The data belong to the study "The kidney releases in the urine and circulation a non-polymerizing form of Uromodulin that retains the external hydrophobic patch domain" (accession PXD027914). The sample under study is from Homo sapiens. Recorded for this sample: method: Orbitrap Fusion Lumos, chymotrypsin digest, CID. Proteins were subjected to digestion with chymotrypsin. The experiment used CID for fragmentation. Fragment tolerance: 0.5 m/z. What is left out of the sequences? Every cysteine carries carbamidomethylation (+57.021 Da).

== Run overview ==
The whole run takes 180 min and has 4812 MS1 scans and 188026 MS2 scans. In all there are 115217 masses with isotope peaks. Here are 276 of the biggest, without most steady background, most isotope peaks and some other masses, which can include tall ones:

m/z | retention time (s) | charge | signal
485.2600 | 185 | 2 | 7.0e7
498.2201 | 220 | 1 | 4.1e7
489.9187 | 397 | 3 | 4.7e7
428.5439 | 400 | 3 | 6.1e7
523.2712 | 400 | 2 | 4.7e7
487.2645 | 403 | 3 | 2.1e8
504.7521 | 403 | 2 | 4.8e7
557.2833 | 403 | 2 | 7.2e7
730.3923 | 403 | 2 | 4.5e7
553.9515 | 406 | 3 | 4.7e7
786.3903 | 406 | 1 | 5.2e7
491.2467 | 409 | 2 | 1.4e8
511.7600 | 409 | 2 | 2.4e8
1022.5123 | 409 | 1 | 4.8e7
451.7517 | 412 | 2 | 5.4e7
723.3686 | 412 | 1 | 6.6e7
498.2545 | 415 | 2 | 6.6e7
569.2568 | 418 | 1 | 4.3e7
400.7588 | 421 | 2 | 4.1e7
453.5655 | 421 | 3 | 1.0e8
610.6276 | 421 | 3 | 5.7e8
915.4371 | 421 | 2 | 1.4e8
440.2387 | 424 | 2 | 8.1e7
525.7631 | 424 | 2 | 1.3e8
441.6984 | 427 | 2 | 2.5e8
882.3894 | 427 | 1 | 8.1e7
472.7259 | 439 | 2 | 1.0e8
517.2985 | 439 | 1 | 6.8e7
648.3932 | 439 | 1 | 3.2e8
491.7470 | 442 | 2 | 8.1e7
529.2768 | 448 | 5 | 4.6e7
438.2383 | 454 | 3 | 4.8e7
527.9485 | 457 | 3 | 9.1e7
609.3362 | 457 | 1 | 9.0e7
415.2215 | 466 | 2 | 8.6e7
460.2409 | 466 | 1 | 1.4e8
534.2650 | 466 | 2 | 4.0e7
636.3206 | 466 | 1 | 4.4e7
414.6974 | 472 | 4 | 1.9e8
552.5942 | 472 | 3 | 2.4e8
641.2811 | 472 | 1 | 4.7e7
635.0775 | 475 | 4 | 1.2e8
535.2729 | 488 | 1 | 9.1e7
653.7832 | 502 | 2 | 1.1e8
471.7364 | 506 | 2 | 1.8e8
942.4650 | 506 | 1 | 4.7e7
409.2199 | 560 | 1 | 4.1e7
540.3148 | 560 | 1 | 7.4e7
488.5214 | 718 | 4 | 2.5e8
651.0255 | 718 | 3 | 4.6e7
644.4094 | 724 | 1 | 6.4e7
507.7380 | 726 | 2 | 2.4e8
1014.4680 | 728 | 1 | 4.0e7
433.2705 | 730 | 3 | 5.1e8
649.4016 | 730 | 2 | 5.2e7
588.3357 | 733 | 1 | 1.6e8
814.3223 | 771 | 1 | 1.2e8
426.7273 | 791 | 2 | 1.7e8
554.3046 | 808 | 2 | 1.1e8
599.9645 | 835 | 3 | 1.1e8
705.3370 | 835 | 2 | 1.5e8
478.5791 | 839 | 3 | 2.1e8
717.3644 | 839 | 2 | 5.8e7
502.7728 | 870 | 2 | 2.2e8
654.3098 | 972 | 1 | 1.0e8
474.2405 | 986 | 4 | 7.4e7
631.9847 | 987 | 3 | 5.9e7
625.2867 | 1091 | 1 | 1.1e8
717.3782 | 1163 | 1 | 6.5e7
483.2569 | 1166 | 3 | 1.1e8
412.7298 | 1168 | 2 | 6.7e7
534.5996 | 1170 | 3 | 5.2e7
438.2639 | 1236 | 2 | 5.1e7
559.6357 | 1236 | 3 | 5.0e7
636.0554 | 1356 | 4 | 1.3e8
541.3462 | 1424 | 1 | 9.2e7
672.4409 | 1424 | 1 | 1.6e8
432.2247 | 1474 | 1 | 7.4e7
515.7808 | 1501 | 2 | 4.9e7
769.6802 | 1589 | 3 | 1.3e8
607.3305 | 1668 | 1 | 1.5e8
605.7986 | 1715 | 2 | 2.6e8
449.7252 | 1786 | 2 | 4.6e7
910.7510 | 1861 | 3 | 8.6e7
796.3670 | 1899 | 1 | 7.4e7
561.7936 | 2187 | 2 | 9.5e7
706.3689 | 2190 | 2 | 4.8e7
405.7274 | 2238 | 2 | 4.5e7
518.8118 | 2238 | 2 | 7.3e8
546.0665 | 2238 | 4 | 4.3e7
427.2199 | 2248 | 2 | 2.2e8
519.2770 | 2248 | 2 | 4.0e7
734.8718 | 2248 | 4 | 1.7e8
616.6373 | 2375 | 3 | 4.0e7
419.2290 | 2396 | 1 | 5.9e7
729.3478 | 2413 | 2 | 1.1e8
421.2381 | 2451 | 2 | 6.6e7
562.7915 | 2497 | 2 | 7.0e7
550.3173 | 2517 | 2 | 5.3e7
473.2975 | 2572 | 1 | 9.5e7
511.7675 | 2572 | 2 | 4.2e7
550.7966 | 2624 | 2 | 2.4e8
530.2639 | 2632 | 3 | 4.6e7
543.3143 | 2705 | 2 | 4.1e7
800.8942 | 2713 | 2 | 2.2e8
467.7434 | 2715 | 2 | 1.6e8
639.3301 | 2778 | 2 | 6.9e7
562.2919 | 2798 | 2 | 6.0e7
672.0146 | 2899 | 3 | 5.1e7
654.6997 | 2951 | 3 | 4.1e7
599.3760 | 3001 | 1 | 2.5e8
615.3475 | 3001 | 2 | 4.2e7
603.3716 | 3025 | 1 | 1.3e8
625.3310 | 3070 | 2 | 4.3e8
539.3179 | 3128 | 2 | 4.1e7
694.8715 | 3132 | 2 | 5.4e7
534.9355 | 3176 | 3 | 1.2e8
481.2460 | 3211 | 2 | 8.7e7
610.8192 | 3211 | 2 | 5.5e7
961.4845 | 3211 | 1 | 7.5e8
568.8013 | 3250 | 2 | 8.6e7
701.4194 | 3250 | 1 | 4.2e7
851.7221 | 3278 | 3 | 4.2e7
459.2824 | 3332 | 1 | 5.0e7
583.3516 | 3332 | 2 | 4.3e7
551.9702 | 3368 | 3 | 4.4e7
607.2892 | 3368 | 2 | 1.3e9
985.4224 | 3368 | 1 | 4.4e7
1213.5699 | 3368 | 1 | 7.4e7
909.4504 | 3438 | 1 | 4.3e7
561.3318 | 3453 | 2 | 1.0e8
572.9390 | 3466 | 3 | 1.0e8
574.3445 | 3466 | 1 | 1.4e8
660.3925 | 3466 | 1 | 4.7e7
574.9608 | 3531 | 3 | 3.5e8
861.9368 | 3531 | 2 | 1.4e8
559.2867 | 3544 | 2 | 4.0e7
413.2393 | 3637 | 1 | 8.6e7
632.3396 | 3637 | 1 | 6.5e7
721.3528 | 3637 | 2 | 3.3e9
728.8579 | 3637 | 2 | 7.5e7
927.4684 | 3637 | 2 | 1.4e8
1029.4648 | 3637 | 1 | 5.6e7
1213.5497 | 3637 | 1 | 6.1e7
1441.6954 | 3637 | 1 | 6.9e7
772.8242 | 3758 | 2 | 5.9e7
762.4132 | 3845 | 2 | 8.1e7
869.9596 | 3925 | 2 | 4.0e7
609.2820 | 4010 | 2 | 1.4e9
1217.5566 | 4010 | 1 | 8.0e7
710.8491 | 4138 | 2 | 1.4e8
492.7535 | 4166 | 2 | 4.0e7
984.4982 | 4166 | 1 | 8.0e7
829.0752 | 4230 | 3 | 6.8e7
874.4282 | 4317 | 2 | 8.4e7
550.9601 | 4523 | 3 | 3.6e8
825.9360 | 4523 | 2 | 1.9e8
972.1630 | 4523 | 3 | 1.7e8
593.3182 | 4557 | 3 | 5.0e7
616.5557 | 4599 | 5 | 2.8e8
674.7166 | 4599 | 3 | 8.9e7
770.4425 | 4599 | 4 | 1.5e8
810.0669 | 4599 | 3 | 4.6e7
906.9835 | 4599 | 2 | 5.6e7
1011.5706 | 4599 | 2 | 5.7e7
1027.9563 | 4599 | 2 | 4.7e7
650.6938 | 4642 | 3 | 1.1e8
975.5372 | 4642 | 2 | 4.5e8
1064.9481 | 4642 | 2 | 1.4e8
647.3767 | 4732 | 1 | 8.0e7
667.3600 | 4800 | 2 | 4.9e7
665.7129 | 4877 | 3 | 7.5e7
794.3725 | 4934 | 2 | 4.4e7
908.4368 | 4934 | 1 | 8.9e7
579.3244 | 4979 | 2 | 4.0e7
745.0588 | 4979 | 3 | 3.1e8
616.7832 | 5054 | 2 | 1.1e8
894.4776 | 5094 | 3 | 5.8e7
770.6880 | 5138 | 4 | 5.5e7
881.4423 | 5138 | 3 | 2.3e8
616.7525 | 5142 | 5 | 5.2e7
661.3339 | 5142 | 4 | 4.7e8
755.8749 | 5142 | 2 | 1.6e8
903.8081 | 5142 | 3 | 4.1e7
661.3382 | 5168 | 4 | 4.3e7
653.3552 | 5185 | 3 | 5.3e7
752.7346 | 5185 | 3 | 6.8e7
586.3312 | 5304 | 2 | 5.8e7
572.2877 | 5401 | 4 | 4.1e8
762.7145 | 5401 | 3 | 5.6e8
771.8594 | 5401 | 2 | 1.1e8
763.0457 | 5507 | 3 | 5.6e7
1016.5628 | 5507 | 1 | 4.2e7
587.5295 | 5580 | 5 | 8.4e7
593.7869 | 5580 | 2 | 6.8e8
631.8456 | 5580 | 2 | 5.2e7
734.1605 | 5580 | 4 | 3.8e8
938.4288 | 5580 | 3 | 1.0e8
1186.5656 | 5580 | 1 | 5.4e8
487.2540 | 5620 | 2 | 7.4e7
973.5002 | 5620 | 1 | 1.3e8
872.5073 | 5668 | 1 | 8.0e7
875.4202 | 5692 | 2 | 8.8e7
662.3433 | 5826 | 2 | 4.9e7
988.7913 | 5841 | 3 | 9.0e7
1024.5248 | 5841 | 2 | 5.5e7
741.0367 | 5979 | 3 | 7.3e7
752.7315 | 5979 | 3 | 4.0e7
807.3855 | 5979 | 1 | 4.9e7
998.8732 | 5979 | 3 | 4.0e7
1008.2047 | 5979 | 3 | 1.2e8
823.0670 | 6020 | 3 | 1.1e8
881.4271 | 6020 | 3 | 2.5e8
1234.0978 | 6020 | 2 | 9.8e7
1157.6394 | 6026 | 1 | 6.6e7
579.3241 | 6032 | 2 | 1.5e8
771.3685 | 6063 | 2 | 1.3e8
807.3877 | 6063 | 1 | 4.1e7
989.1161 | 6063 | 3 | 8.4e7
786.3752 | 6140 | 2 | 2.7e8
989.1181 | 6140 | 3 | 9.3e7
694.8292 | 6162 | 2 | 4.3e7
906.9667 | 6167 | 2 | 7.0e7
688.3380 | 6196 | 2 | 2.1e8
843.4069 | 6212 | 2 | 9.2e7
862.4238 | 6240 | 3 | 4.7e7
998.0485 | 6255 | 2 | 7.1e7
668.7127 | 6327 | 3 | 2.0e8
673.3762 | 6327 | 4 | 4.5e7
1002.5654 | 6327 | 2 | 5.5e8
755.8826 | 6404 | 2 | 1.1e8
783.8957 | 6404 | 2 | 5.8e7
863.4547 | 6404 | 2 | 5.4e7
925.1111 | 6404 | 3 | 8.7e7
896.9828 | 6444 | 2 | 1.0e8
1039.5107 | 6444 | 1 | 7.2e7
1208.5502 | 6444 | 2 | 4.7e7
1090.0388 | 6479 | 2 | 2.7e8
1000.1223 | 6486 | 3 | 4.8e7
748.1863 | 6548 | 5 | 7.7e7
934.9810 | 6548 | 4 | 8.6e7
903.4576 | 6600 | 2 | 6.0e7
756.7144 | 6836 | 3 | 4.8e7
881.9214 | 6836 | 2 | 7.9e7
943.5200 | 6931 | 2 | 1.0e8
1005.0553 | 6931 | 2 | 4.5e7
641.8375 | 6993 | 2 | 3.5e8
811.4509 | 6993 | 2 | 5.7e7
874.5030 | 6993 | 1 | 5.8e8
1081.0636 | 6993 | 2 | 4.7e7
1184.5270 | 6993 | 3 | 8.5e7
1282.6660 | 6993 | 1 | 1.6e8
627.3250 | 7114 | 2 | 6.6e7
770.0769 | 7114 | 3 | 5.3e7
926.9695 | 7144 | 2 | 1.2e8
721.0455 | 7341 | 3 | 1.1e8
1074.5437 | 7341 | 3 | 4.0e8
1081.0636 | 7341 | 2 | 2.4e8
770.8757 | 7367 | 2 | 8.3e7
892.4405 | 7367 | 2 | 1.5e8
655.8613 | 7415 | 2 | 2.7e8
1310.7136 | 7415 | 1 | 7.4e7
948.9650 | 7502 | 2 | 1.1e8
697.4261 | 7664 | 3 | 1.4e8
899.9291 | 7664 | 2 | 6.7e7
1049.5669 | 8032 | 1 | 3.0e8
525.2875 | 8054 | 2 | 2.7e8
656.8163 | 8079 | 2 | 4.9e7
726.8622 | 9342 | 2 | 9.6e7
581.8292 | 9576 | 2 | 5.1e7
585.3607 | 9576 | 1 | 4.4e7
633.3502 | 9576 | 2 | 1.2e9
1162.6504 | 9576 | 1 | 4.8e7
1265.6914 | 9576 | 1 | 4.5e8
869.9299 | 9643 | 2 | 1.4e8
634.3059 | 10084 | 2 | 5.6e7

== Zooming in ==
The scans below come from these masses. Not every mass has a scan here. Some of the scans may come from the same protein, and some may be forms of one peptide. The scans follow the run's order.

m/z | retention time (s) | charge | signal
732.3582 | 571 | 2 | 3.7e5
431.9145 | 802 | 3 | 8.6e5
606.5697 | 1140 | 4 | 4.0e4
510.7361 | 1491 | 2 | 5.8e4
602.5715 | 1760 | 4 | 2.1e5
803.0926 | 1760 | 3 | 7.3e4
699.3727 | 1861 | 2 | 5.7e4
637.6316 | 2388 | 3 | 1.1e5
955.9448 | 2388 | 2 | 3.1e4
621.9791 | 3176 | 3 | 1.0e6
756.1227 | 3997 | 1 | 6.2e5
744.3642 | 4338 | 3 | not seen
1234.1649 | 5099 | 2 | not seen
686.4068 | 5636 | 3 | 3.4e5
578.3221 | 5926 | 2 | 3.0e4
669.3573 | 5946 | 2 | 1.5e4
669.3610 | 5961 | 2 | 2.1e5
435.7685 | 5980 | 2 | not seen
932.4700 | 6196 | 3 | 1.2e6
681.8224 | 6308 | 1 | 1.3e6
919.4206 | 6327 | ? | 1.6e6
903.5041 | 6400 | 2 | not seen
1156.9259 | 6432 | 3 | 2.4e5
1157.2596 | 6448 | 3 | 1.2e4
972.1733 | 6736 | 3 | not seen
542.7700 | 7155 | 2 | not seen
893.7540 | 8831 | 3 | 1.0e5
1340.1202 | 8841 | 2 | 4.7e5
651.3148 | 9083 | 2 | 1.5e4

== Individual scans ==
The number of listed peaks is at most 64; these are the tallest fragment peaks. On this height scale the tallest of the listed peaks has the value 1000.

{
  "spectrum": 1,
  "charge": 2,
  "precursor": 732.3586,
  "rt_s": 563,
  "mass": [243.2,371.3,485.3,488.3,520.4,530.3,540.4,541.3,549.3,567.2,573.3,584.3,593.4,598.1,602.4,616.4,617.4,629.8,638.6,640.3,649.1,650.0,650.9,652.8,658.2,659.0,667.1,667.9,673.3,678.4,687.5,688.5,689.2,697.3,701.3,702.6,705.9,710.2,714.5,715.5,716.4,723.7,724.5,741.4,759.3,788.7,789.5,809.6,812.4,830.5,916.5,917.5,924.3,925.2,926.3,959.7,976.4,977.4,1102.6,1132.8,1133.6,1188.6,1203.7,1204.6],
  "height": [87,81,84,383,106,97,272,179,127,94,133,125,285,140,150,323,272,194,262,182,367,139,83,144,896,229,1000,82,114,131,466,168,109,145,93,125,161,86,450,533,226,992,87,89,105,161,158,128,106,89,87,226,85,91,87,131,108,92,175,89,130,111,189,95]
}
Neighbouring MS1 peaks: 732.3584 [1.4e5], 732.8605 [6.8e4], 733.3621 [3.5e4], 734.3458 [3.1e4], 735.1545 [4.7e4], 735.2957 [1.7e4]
Top candidate: TSSSGQQTAQRAEL
Confidence: firm, 99%
Not ruled out: n/a
Protein: Complement C3 (C3, P01024)
Identified fragments: y4 at 488.3, a6 at 520.4, b6-H2O at 530.3, y5 at 616.4, y12²⁺ at 638.6, b13²⁺ at 667.1, y6 at 687.5, y6 iso1 at 688.5, prec-H2O²⁺ at 723.7, b8-H2O at 759.3, y7 at 788.7, b9-H2O at 830.5, y8 at 916.5, b10 at 976.4, y11 at 1188.6, b12 at 1203.7, b12 iso1 at 1204.6

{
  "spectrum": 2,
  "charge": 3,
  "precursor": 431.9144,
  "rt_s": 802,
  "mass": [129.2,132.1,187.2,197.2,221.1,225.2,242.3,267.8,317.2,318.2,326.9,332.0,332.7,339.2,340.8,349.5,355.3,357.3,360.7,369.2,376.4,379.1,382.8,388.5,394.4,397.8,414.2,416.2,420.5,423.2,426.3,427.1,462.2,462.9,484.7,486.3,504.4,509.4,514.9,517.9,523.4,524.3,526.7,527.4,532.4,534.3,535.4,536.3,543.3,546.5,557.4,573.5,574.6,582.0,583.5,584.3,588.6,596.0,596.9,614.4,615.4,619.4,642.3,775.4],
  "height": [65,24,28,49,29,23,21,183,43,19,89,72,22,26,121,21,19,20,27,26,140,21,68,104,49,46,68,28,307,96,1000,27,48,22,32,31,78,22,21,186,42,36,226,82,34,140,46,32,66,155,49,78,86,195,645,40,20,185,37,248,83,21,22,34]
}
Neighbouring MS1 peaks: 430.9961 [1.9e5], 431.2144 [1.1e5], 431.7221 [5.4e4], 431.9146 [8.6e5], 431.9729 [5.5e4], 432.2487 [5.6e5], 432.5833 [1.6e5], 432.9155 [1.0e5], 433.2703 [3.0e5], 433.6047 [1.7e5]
Top candidate: KIEGDHGARVVL
Confidence: firm, 99%
Not ruled out: n/a
Protein: Complement C3 (C3, P01024)
Identified fragments: y1 at 132.1, b2 at 242.3, b6²⁺ at 340.8, b7²⁺ at 369.2, y7²⁺ at 376.4, b11³⁺ at 388.5, prec-H2O³⁺ at 426.3, y9²⁺ at 462.2, y4 at 486.3, y10-H2O²⁺ at 517.9, y10²⁺ at 526.7, b5 at 543.3, y5 at 557.4, y11-H2O²⁺ at 574.6, b11²⁺ at 582.0, y11²⁺ at 583.5, y6 at 614.4, y6 iso1 at 615.4

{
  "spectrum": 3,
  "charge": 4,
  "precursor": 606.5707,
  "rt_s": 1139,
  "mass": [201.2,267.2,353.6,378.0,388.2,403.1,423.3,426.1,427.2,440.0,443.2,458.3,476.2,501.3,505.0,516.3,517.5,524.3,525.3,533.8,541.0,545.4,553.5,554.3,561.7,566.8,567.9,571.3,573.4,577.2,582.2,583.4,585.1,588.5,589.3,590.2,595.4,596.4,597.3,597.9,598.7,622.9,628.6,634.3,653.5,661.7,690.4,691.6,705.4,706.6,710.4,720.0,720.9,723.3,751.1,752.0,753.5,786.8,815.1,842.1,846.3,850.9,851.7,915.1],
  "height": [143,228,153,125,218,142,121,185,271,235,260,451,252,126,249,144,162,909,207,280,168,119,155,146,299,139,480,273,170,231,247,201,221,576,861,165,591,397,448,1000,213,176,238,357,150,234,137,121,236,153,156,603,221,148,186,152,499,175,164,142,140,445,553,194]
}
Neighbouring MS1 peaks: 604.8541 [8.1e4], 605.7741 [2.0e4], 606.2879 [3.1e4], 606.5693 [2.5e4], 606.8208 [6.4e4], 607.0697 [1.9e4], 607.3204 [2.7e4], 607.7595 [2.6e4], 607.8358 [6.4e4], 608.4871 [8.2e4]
Top candidate: SITVRTKKQELSEAEQATRTM(ox)
Confidence: firm, 99%
Not ruled out: n/a
Protein: Complement C3 (C3, P01024)
Identified fragments: b2 at 201.2, y2 at 267.2, y3 at 423.3, b12³⁺ or b8²⁺ at 458.3, y4 at 524.3, y4 iso1 at 525.3, b15³⁺ at 567.9, y15³⁺ at 589.3, y5 at 595.4, y6-H2O at 705.4, b19³⁺ at 720.0, y6 at 723.3, b13²⁺ at 751.1, b20³⁺ at 753.5, b15²⁺ at 850.9, b16²⁺ at 915.1

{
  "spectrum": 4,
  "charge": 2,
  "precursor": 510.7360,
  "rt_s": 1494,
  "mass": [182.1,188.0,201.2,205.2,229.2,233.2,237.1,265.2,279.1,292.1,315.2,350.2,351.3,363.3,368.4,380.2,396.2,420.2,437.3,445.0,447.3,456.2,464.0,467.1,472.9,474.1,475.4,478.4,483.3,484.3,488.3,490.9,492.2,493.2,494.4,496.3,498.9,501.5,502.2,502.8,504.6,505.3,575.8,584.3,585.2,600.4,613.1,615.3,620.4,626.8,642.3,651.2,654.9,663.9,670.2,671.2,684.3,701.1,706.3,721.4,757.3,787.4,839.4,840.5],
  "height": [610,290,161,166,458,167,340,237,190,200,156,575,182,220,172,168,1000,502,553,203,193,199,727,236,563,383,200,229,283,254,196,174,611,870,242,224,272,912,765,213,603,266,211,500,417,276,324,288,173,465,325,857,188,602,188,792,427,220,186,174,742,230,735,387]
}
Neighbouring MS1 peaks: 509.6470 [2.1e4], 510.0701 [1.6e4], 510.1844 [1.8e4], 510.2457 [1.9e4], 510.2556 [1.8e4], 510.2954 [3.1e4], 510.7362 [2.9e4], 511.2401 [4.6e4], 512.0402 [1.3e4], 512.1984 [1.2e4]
Top candidate: VTNPDGSPAY
Confidence: firm, 99%
Not ruled out: n/a
Protein: Complement C3 (C3, P01024)
Identified fragments: y1 at 182.1, b2 at 201.2, b3 at 315.2, y3 at 350.2, y3 iso1 at 351.3, y4 at 437.3, prec-H2O²⁺ at 501.5, b6 at 584.3, y7 at 706.3, b9 at 839.4, b9 iso1 at 840.5

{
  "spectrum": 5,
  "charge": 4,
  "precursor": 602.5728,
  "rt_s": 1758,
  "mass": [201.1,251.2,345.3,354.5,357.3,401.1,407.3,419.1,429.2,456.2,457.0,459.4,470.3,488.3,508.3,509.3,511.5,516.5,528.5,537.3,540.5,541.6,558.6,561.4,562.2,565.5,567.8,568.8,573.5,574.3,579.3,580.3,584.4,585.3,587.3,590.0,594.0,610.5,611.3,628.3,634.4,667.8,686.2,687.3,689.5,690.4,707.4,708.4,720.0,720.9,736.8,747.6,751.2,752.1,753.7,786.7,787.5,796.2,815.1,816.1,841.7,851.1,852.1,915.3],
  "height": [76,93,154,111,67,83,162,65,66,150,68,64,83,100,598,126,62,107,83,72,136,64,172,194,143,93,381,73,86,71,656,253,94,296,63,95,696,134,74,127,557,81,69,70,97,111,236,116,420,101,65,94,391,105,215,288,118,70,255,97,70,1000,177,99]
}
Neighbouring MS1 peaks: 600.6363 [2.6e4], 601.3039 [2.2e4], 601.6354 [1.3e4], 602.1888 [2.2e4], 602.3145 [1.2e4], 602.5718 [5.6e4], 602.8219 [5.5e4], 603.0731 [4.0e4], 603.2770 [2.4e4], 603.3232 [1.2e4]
Compared with scan 3, the neutral mass is about 15.99 Da lighter. The peaks in common include that scan's b2, b13²⁺, b15²⁺, b15³⁺, b16²⁺ and b19³⁺. Shifted by that mass: scan 3's y2 to 251.2, y3 to 407.3, y4 to 508.3, y5 to 579.3, y6 to 707.4.
Top candidate: SITVRTKKQELSEAEQATRTM
Confidence: firm, 99%
Not ruled out: n/a
Protein: Complement C3 (C3, P01024)
Identified fragments: b2 at 201.1, y2 at 251.2, y3 at 407.3, y4 at 508.3, y4 iso1 at 509.3, b15³⁺ at 567.8, y5 at 579.3, y5 iso1 at 580.3, y6-NH3 at 690.4, y6 at 707.4, y6 iso1 at 708.4, b19³⁺ at 720.0, y13²⁺ at 747.6, b13²⁺ at 751.2, b14²⁺ or b7 at 786.7, b15²⁺ at 851.1, b16²⁺ at 915.3

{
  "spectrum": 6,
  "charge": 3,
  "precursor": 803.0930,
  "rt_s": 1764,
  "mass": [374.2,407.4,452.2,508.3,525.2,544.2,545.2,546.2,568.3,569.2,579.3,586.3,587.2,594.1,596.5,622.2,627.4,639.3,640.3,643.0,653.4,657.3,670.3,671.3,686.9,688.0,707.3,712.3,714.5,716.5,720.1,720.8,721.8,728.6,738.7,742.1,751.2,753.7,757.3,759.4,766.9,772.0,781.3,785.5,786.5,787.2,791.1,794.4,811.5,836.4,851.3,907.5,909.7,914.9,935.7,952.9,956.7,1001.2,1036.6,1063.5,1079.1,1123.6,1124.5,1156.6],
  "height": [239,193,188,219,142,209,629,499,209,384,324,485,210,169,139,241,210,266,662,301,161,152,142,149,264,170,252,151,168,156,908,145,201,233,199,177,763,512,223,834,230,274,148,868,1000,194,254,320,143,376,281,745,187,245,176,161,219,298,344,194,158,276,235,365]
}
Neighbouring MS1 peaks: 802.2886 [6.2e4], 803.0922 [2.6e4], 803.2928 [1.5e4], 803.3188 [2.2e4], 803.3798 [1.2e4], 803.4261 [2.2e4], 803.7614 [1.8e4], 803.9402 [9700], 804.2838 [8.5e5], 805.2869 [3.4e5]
The same neutral mass as scan 5, at another charge and at about the same time. Recurring here: that scan's b13²⁺, b15²⁺, b19³⁺, y3, y4, y5 and y6.
Top candidate: SITVRTKKQELSEAEQATRTM
Confidence: firm, 99%
Not ruled out: n/a
Protein: Complement C3 (C3, P01024)
Identified fragments: y3 at 407.4, y4 at 508.3, y5 at 579.3, b10²⁺ at 586.3, b11²⁺ at 643.0, y6 at 707.3, b19³⁺ at 720.1, b13-H2O²⁺ at 742.1, b13²⁺ at 751.2, b20³⁺ at 753.7, b7 or b14²⁺ at 786.5, y14²⁺ at 811.5, y7 at 836.4, b15²⁺ at 851.3, y8 at 907.5, b18²⁺ at 1001.2, y9 at 1036.6, b19²⁺ at 1079.1, y10 at 1123.6, y10 iso1 at 1124.5

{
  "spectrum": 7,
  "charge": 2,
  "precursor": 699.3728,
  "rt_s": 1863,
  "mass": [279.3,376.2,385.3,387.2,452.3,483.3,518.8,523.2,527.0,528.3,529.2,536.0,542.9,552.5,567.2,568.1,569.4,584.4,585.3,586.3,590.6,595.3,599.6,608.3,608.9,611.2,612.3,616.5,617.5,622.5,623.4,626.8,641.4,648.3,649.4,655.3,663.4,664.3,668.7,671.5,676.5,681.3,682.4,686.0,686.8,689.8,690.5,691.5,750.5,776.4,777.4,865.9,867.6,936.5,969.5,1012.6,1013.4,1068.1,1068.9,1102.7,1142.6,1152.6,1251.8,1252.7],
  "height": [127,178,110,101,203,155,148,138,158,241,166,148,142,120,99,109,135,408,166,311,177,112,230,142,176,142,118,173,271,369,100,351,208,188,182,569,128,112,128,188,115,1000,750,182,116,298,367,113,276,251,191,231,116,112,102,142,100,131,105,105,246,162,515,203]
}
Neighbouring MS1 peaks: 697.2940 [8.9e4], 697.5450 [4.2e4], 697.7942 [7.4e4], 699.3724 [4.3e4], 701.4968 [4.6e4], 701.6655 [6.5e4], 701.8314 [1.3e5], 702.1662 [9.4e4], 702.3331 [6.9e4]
Top candidate: RVPVAVQGEDTVQ
Confidence: firm, 99%
Not ruled out: n/a
Protein: Complement C3 (C3, P01024)
Identified fragments: b4 at 452.3, b6 at 622.5, b6 iso1 at 623.4, y6 at 648.3, prec-H2O²⁺ at 690.5, b7 at 750.5, y7 at 776.4, b9 at 936.5, y11 at 1142.6, b11 at 1152.6, b12 at 1251.8, b12 iso1 at 1252.7

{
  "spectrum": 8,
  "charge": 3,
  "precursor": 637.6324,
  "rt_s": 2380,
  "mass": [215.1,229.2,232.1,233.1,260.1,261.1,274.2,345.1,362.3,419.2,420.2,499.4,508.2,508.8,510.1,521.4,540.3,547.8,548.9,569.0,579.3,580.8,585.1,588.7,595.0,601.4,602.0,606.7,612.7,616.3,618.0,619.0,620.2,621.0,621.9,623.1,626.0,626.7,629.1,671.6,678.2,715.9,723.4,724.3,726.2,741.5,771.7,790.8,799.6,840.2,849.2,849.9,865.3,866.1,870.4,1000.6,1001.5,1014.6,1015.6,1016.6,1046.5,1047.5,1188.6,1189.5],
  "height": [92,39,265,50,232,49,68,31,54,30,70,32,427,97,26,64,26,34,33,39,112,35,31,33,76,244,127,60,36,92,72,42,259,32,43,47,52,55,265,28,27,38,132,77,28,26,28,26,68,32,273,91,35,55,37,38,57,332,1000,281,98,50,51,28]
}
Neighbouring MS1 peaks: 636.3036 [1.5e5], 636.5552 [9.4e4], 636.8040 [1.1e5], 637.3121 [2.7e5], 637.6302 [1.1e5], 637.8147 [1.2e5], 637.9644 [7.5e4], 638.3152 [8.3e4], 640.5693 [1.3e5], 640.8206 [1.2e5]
Top candidate: DVVEKADIGCTPGSGKDY
Confidence: good, 90%
Not ruled out: n/a
Protein: Complement C3 (C3, P01024)
Identified fragments: b2 at 215.1, y10²⁺ at 521.4, y7 at 723.4, y7 iso1 at 724.3, y16²⁺ at 849.2, b8 at 870.4, b11 at 1188.6, b11 iso1 at 1189.5

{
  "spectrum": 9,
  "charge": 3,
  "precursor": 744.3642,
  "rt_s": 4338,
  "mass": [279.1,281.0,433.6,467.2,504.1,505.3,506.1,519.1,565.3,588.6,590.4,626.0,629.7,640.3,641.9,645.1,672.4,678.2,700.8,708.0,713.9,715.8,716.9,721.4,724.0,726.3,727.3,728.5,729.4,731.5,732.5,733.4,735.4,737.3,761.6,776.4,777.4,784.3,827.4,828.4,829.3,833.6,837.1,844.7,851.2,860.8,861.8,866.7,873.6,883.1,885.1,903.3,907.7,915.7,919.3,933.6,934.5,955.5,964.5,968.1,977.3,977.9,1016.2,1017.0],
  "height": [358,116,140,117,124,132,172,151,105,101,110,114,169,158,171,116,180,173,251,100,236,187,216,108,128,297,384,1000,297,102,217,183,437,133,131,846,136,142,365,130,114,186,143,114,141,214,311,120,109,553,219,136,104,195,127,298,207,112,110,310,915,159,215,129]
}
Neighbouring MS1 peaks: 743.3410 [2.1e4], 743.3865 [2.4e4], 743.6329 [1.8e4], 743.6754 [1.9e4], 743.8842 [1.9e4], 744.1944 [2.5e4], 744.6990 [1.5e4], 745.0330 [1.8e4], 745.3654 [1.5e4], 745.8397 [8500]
Top candidate: HSGSDMVQAERSGIPIVTSPY
Confidence: good, 90%
Not ruled out: n/a
Protein: Complement C3 (C3, P01024)
Identified fragments: y2 at 279.1, y4 at 467.2, b14²⁺ at 728.5, y7 at 776.4, y7 iso1 at 777.4, b16²⁺ at 833.6, b17²⁺ at 883.1, b18²⁺ at 933.6, b19-H2O²⁺ at 968.1, b19²⁺ at 977.3

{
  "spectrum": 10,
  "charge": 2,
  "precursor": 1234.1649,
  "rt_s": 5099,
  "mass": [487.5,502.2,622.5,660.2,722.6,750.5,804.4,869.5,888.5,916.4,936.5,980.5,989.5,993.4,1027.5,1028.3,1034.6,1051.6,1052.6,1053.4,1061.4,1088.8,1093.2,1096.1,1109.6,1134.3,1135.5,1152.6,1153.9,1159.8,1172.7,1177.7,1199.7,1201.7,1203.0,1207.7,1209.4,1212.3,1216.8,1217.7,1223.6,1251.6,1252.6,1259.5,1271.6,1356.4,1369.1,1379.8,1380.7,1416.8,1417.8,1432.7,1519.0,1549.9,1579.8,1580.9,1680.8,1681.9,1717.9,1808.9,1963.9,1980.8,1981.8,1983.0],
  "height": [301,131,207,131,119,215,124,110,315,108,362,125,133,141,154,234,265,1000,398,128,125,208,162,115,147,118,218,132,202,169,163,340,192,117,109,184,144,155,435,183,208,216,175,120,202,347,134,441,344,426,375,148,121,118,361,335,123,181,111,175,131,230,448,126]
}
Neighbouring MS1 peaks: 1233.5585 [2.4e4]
Relative to scan 7, this peptide measures about 1069.58 Da heavier. The peaks in common include that scan's b6, b7, b9, b11 and b12. Shifted by that mass: that scan's y6 to 1717.9 (y17 here).
Top candidate: RVPVAVQGEDTVQSLTQGDGVAKL
Confidence: good, 90%
Not ruled out: n/a
Protein: Complement C3 (C3, P01024)
Identified fragments: y5 at 487.5, b6 at 622.5, b7 at 750.5, y9 at 888.5, b9 at 936.5, b10-NH3 at 1034.6, b10 at 1051.6, b10 iso1 at 1052.6, b11-NH3 at 1135.5, b11 at 1152.6, y12-NH3 at 1199.7, y12 at 1216.8, y12 iso1 at 1217.7, b12 at 1251.6, b12 iso1 at 1252.6, b13 at 1379.8, b13 iso1 at 1380.7, y14 at 1416.8, y14 iso1 at 1417.8, b15 at 1579.8, b15 iso1 at 1580.9, b16 at 1680.8, y17 at 1717.9, b17 at 1808.9, b19-NH3 at 1963.9

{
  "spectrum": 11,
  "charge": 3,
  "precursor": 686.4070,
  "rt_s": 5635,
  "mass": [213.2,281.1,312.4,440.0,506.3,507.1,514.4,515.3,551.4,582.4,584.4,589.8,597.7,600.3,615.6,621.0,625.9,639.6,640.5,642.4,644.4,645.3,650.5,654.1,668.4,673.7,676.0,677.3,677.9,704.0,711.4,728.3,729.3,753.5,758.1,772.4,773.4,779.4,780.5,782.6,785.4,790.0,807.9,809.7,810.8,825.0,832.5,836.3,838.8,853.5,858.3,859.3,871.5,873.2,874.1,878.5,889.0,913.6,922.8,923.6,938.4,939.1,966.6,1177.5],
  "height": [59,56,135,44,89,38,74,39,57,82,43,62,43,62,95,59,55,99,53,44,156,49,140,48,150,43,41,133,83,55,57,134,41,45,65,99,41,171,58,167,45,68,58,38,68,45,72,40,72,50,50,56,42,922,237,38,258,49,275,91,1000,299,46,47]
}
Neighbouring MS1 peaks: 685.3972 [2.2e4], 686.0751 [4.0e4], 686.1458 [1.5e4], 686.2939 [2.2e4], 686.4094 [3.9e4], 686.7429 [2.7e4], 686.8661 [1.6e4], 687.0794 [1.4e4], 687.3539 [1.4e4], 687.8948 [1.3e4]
Top candidate: VIVPLKTGLQEVEVKAAVY isolated at M+1
Confidence: firm, 98%
Not ruled out: n/a
Protein: Complement C3 (C3, P01024)
Identified fragments: b2 at 213.2, y2 at 281.1, b3 at 312.4, y5 at 551.4, y17³⁺ at 615.6, b12²⁺ at 639.6, y12-H2O²⁺ at 644.4, y6 or b6 at 650.5, b14²⁺ at 753.5, y7 at 779.4, y7 iso1 at 780.5, y16²⁺ at 873.2, y8 at 878.5, b17²⁺ at 889.0, y17²⁺ at 922.8, b18²⁺ at 938.4

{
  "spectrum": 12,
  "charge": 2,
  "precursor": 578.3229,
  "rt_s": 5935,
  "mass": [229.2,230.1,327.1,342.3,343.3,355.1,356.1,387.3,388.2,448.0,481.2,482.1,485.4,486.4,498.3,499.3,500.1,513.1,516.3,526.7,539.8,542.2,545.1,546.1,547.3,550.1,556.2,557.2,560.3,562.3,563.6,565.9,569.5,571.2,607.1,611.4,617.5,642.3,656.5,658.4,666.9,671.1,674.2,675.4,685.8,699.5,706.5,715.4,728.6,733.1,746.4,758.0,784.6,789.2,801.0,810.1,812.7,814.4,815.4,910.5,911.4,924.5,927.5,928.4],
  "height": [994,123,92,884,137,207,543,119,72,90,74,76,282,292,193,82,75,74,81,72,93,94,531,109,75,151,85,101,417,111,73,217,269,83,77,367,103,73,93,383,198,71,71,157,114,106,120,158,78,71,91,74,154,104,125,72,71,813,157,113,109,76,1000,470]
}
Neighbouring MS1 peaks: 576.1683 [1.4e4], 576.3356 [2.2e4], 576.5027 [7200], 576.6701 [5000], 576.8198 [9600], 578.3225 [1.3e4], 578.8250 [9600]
Top candidate: SSQNQLGVLPL
Confidence: firm, 99%
Not ruled out: n/a
Protein: Complement C3 (C3, P01024)
Identified fragments: y2 at 229.2, y3 at 342.3, y5 at 498.3, y5 iso1 at 499.3, b5 at 545.1, b5 iso1 at 546.1, prec-H2O²⁺ at 569.5, y6 at 611.4, b6 at 658.4, b7 at 715.4, b8 at 814.4, b8 iso1 at 815.4, b9-NH3 at 910.5, b9 at 927.5, b9 iso1 at 928.4

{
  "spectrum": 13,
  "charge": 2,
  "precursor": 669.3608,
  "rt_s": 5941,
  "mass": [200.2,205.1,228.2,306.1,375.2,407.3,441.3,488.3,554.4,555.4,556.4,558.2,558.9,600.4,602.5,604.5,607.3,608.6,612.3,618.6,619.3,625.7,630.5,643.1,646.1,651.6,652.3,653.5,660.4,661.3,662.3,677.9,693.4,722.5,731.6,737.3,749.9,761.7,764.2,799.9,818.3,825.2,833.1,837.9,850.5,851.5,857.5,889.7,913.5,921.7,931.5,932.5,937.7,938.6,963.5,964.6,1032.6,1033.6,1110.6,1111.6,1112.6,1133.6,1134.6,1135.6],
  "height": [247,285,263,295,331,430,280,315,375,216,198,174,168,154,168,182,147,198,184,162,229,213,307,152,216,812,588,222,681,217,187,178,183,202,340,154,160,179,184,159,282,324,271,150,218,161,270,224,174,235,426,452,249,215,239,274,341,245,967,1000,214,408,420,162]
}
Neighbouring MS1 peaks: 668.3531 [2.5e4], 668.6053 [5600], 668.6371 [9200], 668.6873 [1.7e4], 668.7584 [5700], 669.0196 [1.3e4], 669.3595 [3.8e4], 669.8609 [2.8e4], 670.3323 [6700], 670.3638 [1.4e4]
Top candidate: NIFLKDSITTW
Confidence: firm, 99%
Not ruled out: n/a
Protein: Complement C3 (C3, P01024)
Identified fragments: a2 at 200.2, y1 at 205.1, b2 at 228.2, y2 at 306.1, b3 at 375.2, y3 at 407.3, b4 at 488.3, y5 at 607.3, y10²⁺ at 612.3, prec-H2O²⁺ at 660.4, b7 at 818.3, y7 at 850.5, b8-H2O at 913.5, b8 at 931.5, y8 at 963.5, b9 at 1032.6, b9 iso1 at 1033.6, y9 at 1110.6, b10 at 1133.6

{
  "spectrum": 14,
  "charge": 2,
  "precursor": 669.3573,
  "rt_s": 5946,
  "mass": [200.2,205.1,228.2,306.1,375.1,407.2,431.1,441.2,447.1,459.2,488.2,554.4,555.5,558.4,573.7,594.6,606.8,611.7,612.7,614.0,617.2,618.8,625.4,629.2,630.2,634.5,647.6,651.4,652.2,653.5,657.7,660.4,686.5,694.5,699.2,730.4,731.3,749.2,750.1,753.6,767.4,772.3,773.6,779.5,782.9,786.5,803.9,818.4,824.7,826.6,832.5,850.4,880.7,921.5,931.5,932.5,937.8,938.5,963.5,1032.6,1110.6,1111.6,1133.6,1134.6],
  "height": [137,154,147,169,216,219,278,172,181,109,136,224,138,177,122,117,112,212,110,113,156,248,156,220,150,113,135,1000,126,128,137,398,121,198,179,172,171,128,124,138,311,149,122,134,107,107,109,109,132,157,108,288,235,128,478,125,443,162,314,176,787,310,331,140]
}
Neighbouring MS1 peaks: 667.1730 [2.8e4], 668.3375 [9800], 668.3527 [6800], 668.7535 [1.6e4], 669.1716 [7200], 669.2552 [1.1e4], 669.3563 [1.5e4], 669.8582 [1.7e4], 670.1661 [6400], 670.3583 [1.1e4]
Same precursor as scan 13 and at about the same time. The peaks in common include scan 13's b9, b10, y1, y2, y3, y7, y8 and y9.
Top candidate: NIFLKDSITTW
Confidence: firm, 99%
Not ruled out: n/a
Protein: Complement C3 (C3, P01024)
Identified fragments: a2 at 200.2, y1 at 205.1, b2 at 228.2, y2 at 306.1, b3 at 375.1, y3 at 407.2, b4 at 488.2, prec-H2O²⁺ at 660.4, b7 at 818.4, y7 at 850.4, b8 at 931.5, b8 iso1 at 932.5, y8 at 963.5, b9 at 1032.6, y9 at 1110.6, y9 iso1 at 1111.6, b10 at 1133.6, b10 iso1 at 1134.6

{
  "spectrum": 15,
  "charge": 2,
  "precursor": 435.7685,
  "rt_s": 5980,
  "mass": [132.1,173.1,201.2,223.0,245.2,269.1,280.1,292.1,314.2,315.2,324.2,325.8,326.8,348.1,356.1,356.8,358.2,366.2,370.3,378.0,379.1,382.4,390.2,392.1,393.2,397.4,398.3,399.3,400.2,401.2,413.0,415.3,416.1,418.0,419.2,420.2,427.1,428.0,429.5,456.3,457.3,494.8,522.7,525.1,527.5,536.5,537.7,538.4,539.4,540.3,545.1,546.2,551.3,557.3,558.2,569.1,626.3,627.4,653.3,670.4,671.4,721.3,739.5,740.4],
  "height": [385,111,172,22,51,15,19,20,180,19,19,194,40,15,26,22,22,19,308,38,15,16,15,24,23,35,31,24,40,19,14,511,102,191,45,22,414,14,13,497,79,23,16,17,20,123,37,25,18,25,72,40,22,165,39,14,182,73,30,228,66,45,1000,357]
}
Top candidate: SIITPNIL
Confidence: firm, 99%
Not ruled out: n/a
Protein: Complement C3 (C3, P01024)
Identified fragments: y1 at 132.1, a2 at 173.1, b2 at 201.2, y2 at 245.2, b3 at 314.2, b4 at 415.3, b4 iso1 at 416.1, prec-H2O²⁺ at 427.1, y4 at 456.3, y4 iso1 at 457.3, y5-NH3 at 540.3, y5 at 557.3, y5 iso1 at 558.2, b6 at 626.3, b6 iso1 at 627.4, y6-NH3 at 653.3, y6 at 670.4, y6 iso1 at 671.4, b7 at 739.5, b7 iso1 at 740.4

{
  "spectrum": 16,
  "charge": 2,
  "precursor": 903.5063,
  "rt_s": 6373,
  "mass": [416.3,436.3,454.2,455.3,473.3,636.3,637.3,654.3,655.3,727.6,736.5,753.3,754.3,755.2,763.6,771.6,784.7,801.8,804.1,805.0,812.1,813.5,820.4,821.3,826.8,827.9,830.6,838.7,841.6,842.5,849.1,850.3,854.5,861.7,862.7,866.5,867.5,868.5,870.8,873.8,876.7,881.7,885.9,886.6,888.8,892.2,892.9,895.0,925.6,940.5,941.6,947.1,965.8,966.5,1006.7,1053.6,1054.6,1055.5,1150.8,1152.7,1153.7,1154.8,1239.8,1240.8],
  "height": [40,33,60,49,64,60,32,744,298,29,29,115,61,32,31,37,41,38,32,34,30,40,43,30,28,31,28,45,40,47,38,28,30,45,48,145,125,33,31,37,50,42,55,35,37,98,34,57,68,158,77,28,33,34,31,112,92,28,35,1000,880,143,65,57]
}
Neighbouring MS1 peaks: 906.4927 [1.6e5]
Top candidate: GTQVVEKVVLVSLQSGY
Confidence: good, 90%
Not ruled out: n/a
Protein: Complement C3 (C3, P01024)
Identified fragments: y4-H2O at 436.3, y4 at 454.2, y6-H2O at 636.3, y6 at 654.3, y6 iso1 at 655.3, y7 at 753.3, y7 iso1 at 754.3, b8 at 841.6, y8 at 866.5, b9 at 940.5, b9 iso1 at 941.6, b10 at 1053.6, b10 iso1 at 1054.6, b11 at 1152.7, b11 iso1 at 1153.7, b12 at 1239.8, b12 iso1 at 1240.8

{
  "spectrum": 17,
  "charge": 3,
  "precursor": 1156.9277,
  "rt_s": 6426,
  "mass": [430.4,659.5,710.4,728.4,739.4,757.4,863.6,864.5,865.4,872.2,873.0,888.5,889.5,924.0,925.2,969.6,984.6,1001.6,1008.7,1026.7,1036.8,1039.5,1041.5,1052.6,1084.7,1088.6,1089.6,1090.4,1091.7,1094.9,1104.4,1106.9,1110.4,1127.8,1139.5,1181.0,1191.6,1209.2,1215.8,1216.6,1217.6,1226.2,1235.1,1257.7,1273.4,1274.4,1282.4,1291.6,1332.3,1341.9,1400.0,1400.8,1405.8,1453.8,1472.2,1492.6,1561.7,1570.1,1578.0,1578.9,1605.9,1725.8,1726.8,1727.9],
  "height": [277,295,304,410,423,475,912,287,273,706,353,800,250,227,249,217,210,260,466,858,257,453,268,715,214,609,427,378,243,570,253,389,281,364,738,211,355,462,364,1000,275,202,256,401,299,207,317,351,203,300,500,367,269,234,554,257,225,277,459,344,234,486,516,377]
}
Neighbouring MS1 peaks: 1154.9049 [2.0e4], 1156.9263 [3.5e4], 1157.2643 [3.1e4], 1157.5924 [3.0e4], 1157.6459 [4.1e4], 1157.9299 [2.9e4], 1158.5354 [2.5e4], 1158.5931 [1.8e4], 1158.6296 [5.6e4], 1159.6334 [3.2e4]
Top candidate: VTNPDGSPAYRVPVAVQGEDTVQSLTQGDGVAKL
Confidence: good, 90%
Not ruled out: n/a
Protein: Complement C3 (C3, P01024)
Identified fragments: y4 at 430.4, y7 at 659.5, y9 at 888.5, y9 iso1 at 889.5, b19²⁺ at 969.6, y10-NH3 or b10-H2O at 984.6, y10 at 1001.6, y20²⁺ at 1008.7, y31³⁺ at 1052.6, y11 at 1088.6, y11 iso1 at 1089.6, y22²⁺ at 1106.9, y12 at 1216.6, y12 iso1 at 1217.6, b12 at 1257.7, b25²⁺ at 1291.6, b26²⁺ at 1341.9, y27²⁺ at 1400.0, b27²⁺ at 1405.8, b14 at 1453.8, y29²⁺ at 1472.2, b31²⁺ at 1570.1, y31²⁺ at 1578.0

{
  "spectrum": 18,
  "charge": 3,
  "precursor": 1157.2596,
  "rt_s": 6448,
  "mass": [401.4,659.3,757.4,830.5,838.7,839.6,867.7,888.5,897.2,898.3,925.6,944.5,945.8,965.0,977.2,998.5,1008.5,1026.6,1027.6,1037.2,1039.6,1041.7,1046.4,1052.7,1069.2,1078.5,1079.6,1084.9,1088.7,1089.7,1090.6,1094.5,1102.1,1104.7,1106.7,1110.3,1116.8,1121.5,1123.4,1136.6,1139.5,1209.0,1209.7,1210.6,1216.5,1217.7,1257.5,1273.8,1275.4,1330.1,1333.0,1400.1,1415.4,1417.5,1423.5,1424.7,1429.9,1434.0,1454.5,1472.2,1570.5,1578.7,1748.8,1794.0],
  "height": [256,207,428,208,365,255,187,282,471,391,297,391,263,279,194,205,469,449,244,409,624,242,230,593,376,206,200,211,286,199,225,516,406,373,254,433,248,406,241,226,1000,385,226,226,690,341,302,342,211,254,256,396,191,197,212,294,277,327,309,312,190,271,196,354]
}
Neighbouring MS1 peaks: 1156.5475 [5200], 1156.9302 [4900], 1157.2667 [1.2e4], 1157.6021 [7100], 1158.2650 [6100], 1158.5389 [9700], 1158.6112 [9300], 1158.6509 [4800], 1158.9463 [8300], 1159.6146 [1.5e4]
Top candidate: VTNPDGSPAYRVPVAVQGEDTVQSLTQGDGVAKL isolated at M+1
Confidence: fair, 80%
Not ruled out: n/a
Protein: Complement C3 (C3, P01024), if the peptide is right
Identified fragments: y7 at 659.3, b17-H2O²⁺ at 867.7, y9 at 888.5, y20²⁺ at 1008.5, y11 at 1088.7, y11 iso1 at 1089.7, y32³⁺ at 1090.6, y22²⁺ at 1106.7, y12 at 1216.5, b12 at 1257.5, y27²⁺ at 1400.1, b28²⁺ at 1434.0, y29²⁺ at 1472.2

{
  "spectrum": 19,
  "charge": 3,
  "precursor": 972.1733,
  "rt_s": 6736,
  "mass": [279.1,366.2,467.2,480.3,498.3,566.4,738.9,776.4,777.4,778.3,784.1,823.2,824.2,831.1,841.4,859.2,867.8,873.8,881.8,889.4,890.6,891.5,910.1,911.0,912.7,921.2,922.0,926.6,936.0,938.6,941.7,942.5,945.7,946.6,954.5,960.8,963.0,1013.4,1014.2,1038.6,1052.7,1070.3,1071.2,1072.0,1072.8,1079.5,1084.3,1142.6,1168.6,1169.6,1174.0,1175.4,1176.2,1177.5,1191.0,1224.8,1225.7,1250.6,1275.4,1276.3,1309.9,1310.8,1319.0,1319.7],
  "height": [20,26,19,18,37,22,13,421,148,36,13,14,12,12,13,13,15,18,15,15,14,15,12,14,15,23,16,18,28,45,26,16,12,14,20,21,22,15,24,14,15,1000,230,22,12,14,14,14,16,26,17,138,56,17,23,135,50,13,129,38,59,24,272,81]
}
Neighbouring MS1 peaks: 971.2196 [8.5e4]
Relative to scan 9, this peptide measures about 683.43 Da heavier. The peaks in common include that scan's y7. Shifted by that mass, divided by the ion's charge: that scan's b14²⁺ to 1070.3 (b21²⁺ here), b16²⁺ to 1175.4 (b23²⁺ here), b17²⁺ to 1224.8 (b24²⁺ here), b18²⁺ to 1275.4 (b25²⁺ here).
Top candidate: VSATVILHSGSDMVQAERSGIPIVTSPY
Confidence: good, 90%
Not ruled out: n/a
Protein: Complement C3 (C3, P01024)
Identified fragments: y3 at 366.2, y5 at 566.4, y7 at 776.4, y7 iso1 at 777.4, b18²⁺ at 941.7, b21²⁺ at 1070.3, b23²⁺ at 1175.4, b24²⁺ at 1224.8, b25²⁺ at 1275.4, b26-H2O²⁺ at 1309.9, b26²⁺ or y12 at 1319.0

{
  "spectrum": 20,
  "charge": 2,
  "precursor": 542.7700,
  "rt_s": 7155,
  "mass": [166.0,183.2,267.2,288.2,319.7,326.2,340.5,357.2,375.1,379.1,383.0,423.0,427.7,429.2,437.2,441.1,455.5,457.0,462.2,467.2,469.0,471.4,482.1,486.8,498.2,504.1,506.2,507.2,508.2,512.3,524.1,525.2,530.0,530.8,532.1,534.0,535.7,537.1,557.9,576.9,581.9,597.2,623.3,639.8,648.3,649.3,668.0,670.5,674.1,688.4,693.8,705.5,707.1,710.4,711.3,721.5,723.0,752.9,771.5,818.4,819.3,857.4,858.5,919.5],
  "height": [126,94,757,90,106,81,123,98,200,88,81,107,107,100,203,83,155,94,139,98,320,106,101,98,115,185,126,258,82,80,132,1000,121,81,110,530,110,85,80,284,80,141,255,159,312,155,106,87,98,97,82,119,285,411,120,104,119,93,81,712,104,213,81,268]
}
Top candidate: AGVFSDAGLTF
Confidence: firm, 99%
Not ruled out: n/a
Protein: Complement C3 (C3, P01024)
Identified fragments: y1 at 166.0, y2 at 267.2, b4-H2O at 357.2, b4 at 375.1, y4 at 437.2, b5 at 462.2, prec-H2O²⁺ at 534.0, y6 at 623.3, b7 at 648.3, b7 iso1 at 649.3, b8 at 705.5, y7 at 710.4, y7 iso1 at 711.3, b9 at 818.4, b9 iso1 at 819.3, y8 at 857.4, y8 iso1 at 858.5, b10 at 919.5

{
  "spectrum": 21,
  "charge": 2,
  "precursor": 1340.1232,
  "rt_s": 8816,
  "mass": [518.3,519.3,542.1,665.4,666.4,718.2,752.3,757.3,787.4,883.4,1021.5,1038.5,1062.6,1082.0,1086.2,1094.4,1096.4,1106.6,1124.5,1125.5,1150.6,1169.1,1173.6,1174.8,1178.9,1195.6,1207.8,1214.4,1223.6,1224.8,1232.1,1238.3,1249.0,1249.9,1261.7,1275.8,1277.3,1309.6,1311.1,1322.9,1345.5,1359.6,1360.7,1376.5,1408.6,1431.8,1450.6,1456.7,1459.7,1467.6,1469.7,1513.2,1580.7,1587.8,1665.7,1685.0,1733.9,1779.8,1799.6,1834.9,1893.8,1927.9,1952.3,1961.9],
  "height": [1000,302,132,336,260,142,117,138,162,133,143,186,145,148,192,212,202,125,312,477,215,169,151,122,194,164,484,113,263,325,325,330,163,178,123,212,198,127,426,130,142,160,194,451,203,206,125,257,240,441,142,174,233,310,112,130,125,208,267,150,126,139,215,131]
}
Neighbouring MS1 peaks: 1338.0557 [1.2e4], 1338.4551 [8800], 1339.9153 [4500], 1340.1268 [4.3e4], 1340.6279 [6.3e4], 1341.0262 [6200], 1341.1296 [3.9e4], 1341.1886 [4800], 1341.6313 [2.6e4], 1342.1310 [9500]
Top candidate: SNLDEDIIAEENIVSRSEFPESW
Confidence: fair, 80%
Not ruled out: n/a
Protein: Complement C3 (C3, P01024), if the peptide is right
Identified fragments: y4 at 518.3, y4 iso1 at 519.3, y5 at 665.4, b7 at 787.4, b8-NH3 at 883.4, y9-H2O at 1106.6, y9 at 1124.5, y19²⁺ at 1125.5, y10 at 1223.6, b22²⁺ at 1238.3, y12 at 1450.6, b13 at 1456.7, y15 at 1779.8

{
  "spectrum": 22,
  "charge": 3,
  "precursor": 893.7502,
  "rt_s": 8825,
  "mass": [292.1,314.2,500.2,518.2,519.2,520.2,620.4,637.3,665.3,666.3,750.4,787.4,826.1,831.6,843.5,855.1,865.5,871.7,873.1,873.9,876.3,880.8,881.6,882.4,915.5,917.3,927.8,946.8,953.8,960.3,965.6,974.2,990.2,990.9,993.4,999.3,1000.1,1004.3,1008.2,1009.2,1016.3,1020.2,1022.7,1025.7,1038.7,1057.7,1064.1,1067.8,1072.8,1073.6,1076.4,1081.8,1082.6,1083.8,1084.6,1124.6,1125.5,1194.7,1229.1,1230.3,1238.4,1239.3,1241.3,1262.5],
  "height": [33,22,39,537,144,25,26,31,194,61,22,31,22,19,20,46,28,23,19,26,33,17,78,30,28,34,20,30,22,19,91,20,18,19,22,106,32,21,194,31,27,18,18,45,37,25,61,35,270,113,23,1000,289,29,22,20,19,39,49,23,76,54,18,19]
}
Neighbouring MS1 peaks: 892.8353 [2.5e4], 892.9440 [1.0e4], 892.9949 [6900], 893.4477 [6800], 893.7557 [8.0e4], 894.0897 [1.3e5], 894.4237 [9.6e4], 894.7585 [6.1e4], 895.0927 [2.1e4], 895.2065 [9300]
Top candidate: SNLDEDIIAEENIVSRSEFPESW
Confidence: firm, 99%
Not ruled out: n/a
Protein: Complement C3 (C3, P01024)
Identified fragments: y2 at 292.1, y4-H2O at 500.2, y4 at 518.2, y4 iso1 at 519.2, y5 at 665.3, y5 iso1 at 666.3, b7 at 787.4, y14²⁺ at 855.1, b18-H2O²⁺ or b18-NH3²⁺ at 999.3, b18²⁺ at 1008.2, b19-H2O²⁺ or b19-NH3²⁺ at 1072.8, b19²⁺ at 1081.8, y9 at 1124.6, b21²⁺ at 1194.7

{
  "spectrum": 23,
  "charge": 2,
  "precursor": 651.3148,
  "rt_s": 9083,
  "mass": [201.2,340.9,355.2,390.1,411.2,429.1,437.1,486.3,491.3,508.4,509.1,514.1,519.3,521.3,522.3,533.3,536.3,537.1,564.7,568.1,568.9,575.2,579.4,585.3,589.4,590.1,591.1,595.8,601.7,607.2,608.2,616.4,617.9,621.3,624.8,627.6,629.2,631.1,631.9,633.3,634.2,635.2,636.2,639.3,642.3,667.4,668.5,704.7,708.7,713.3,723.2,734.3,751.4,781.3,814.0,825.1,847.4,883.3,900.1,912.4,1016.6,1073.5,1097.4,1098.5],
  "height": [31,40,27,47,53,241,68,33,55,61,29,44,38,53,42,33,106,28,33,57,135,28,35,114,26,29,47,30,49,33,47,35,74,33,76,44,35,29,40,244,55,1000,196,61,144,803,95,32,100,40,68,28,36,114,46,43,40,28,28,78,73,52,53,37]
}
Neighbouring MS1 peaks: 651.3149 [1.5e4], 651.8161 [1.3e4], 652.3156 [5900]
Top candidate: DIPELVNMGQW
Confidence: firm, 99%
Not ruled out: n/a
Protein: Complement C3 (C3, P01024)
Identified fragments: y3 at 390.1, b4-H2O at 437.1, y4 at 521.3, y5 at 635.2, y5 iso1 at 636.2, a6 at 639.3, prec-H2O²⁺ at 642.3, b6 at 667.4, b6 iso1 at 668.5, y6 at 734.3, b7 at 781.3, y7 at 847.4, b8 at 912.4, y9 at 1073.5

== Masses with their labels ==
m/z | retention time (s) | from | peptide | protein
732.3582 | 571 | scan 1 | TSSSGQQTAQRAEL | C3
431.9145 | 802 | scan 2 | KIEGDHGARVVL | C3
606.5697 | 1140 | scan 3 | SITVRTKKQELSEAEQATRTM(ox) | C3
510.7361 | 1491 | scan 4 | VTNPDGSPAY | C3
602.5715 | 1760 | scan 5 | SITVRTKKQELSEAEQATRTM | C3
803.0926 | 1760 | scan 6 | SITVRTKKQELSEAEQATRTM | C3
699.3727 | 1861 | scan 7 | RVPVAVQGEDTVQ | C3
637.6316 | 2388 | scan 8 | DVVEKADIGCTPGSGKDY | C3
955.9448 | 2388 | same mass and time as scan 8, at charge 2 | DVVEKADIGCTPGSGKDY | C3
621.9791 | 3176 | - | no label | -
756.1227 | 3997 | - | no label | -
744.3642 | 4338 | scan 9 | HSGSDMVQAERSGIPIVTSPY | C3
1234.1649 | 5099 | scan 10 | RVPVAVQGEDTVQSLTQGDGVAKL | C3
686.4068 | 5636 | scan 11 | VIVPLKTGLQEVEVKAAVY isolated at M+1 | C3
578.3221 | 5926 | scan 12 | SSQNQLGVLPL | C3
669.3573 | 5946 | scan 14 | NIFLKDSITTW | C3
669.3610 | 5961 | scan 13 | NIFLKDSITTW | C3
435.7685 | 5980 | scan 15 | SIITPNIL | C3
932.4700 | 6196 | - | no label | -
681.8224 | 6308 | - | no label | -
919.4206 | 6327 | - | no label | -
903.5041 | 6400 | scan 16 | GTQVVEKVVLVSLQSGY | C3
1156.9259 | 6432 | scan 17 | VTNPDGSPAYRVPVAVQGEDTVQSLTQGDGVAKL | C3
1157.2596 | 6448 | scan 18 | VTNPDGSPAYRVPVAVQGEDTVQSLTQGDGVAKL isolated at M+1 (uncertain) | C3, if the peptide is right
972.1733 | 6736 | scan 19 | VSATVILHSGSDMVQAERSGIPIVTSPY | C3
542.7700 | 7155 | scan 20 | AGVFSDAGLTF | C3
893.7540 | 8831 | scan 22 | SNLDEDIIAEENIVSRSEFPESW | C3
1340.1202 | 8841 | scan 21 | SNLDEDIIAEENIVSRSEFPESW (uncertain) | C3, if the peptide is right
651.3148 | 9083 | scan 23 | DIPELVNMGQW | C3

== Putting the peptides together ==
- Scans 1, 2, 3, 4, 5, 6, 7, 8, 9, 10, 11, 12, 13, 14, 15, 16, 17, 19, 20, 22 and 23: 18 peptides of Complement C3 (C3, P01024). These scans cover residues 27-34, 113-129, 181-191, 194-204, 326-353, 376-409, 421-441, 584-595, 618-660, 749-771, 792-802 and 899-917 of its 1663 residues. Scans 18 and 21 may belong here too.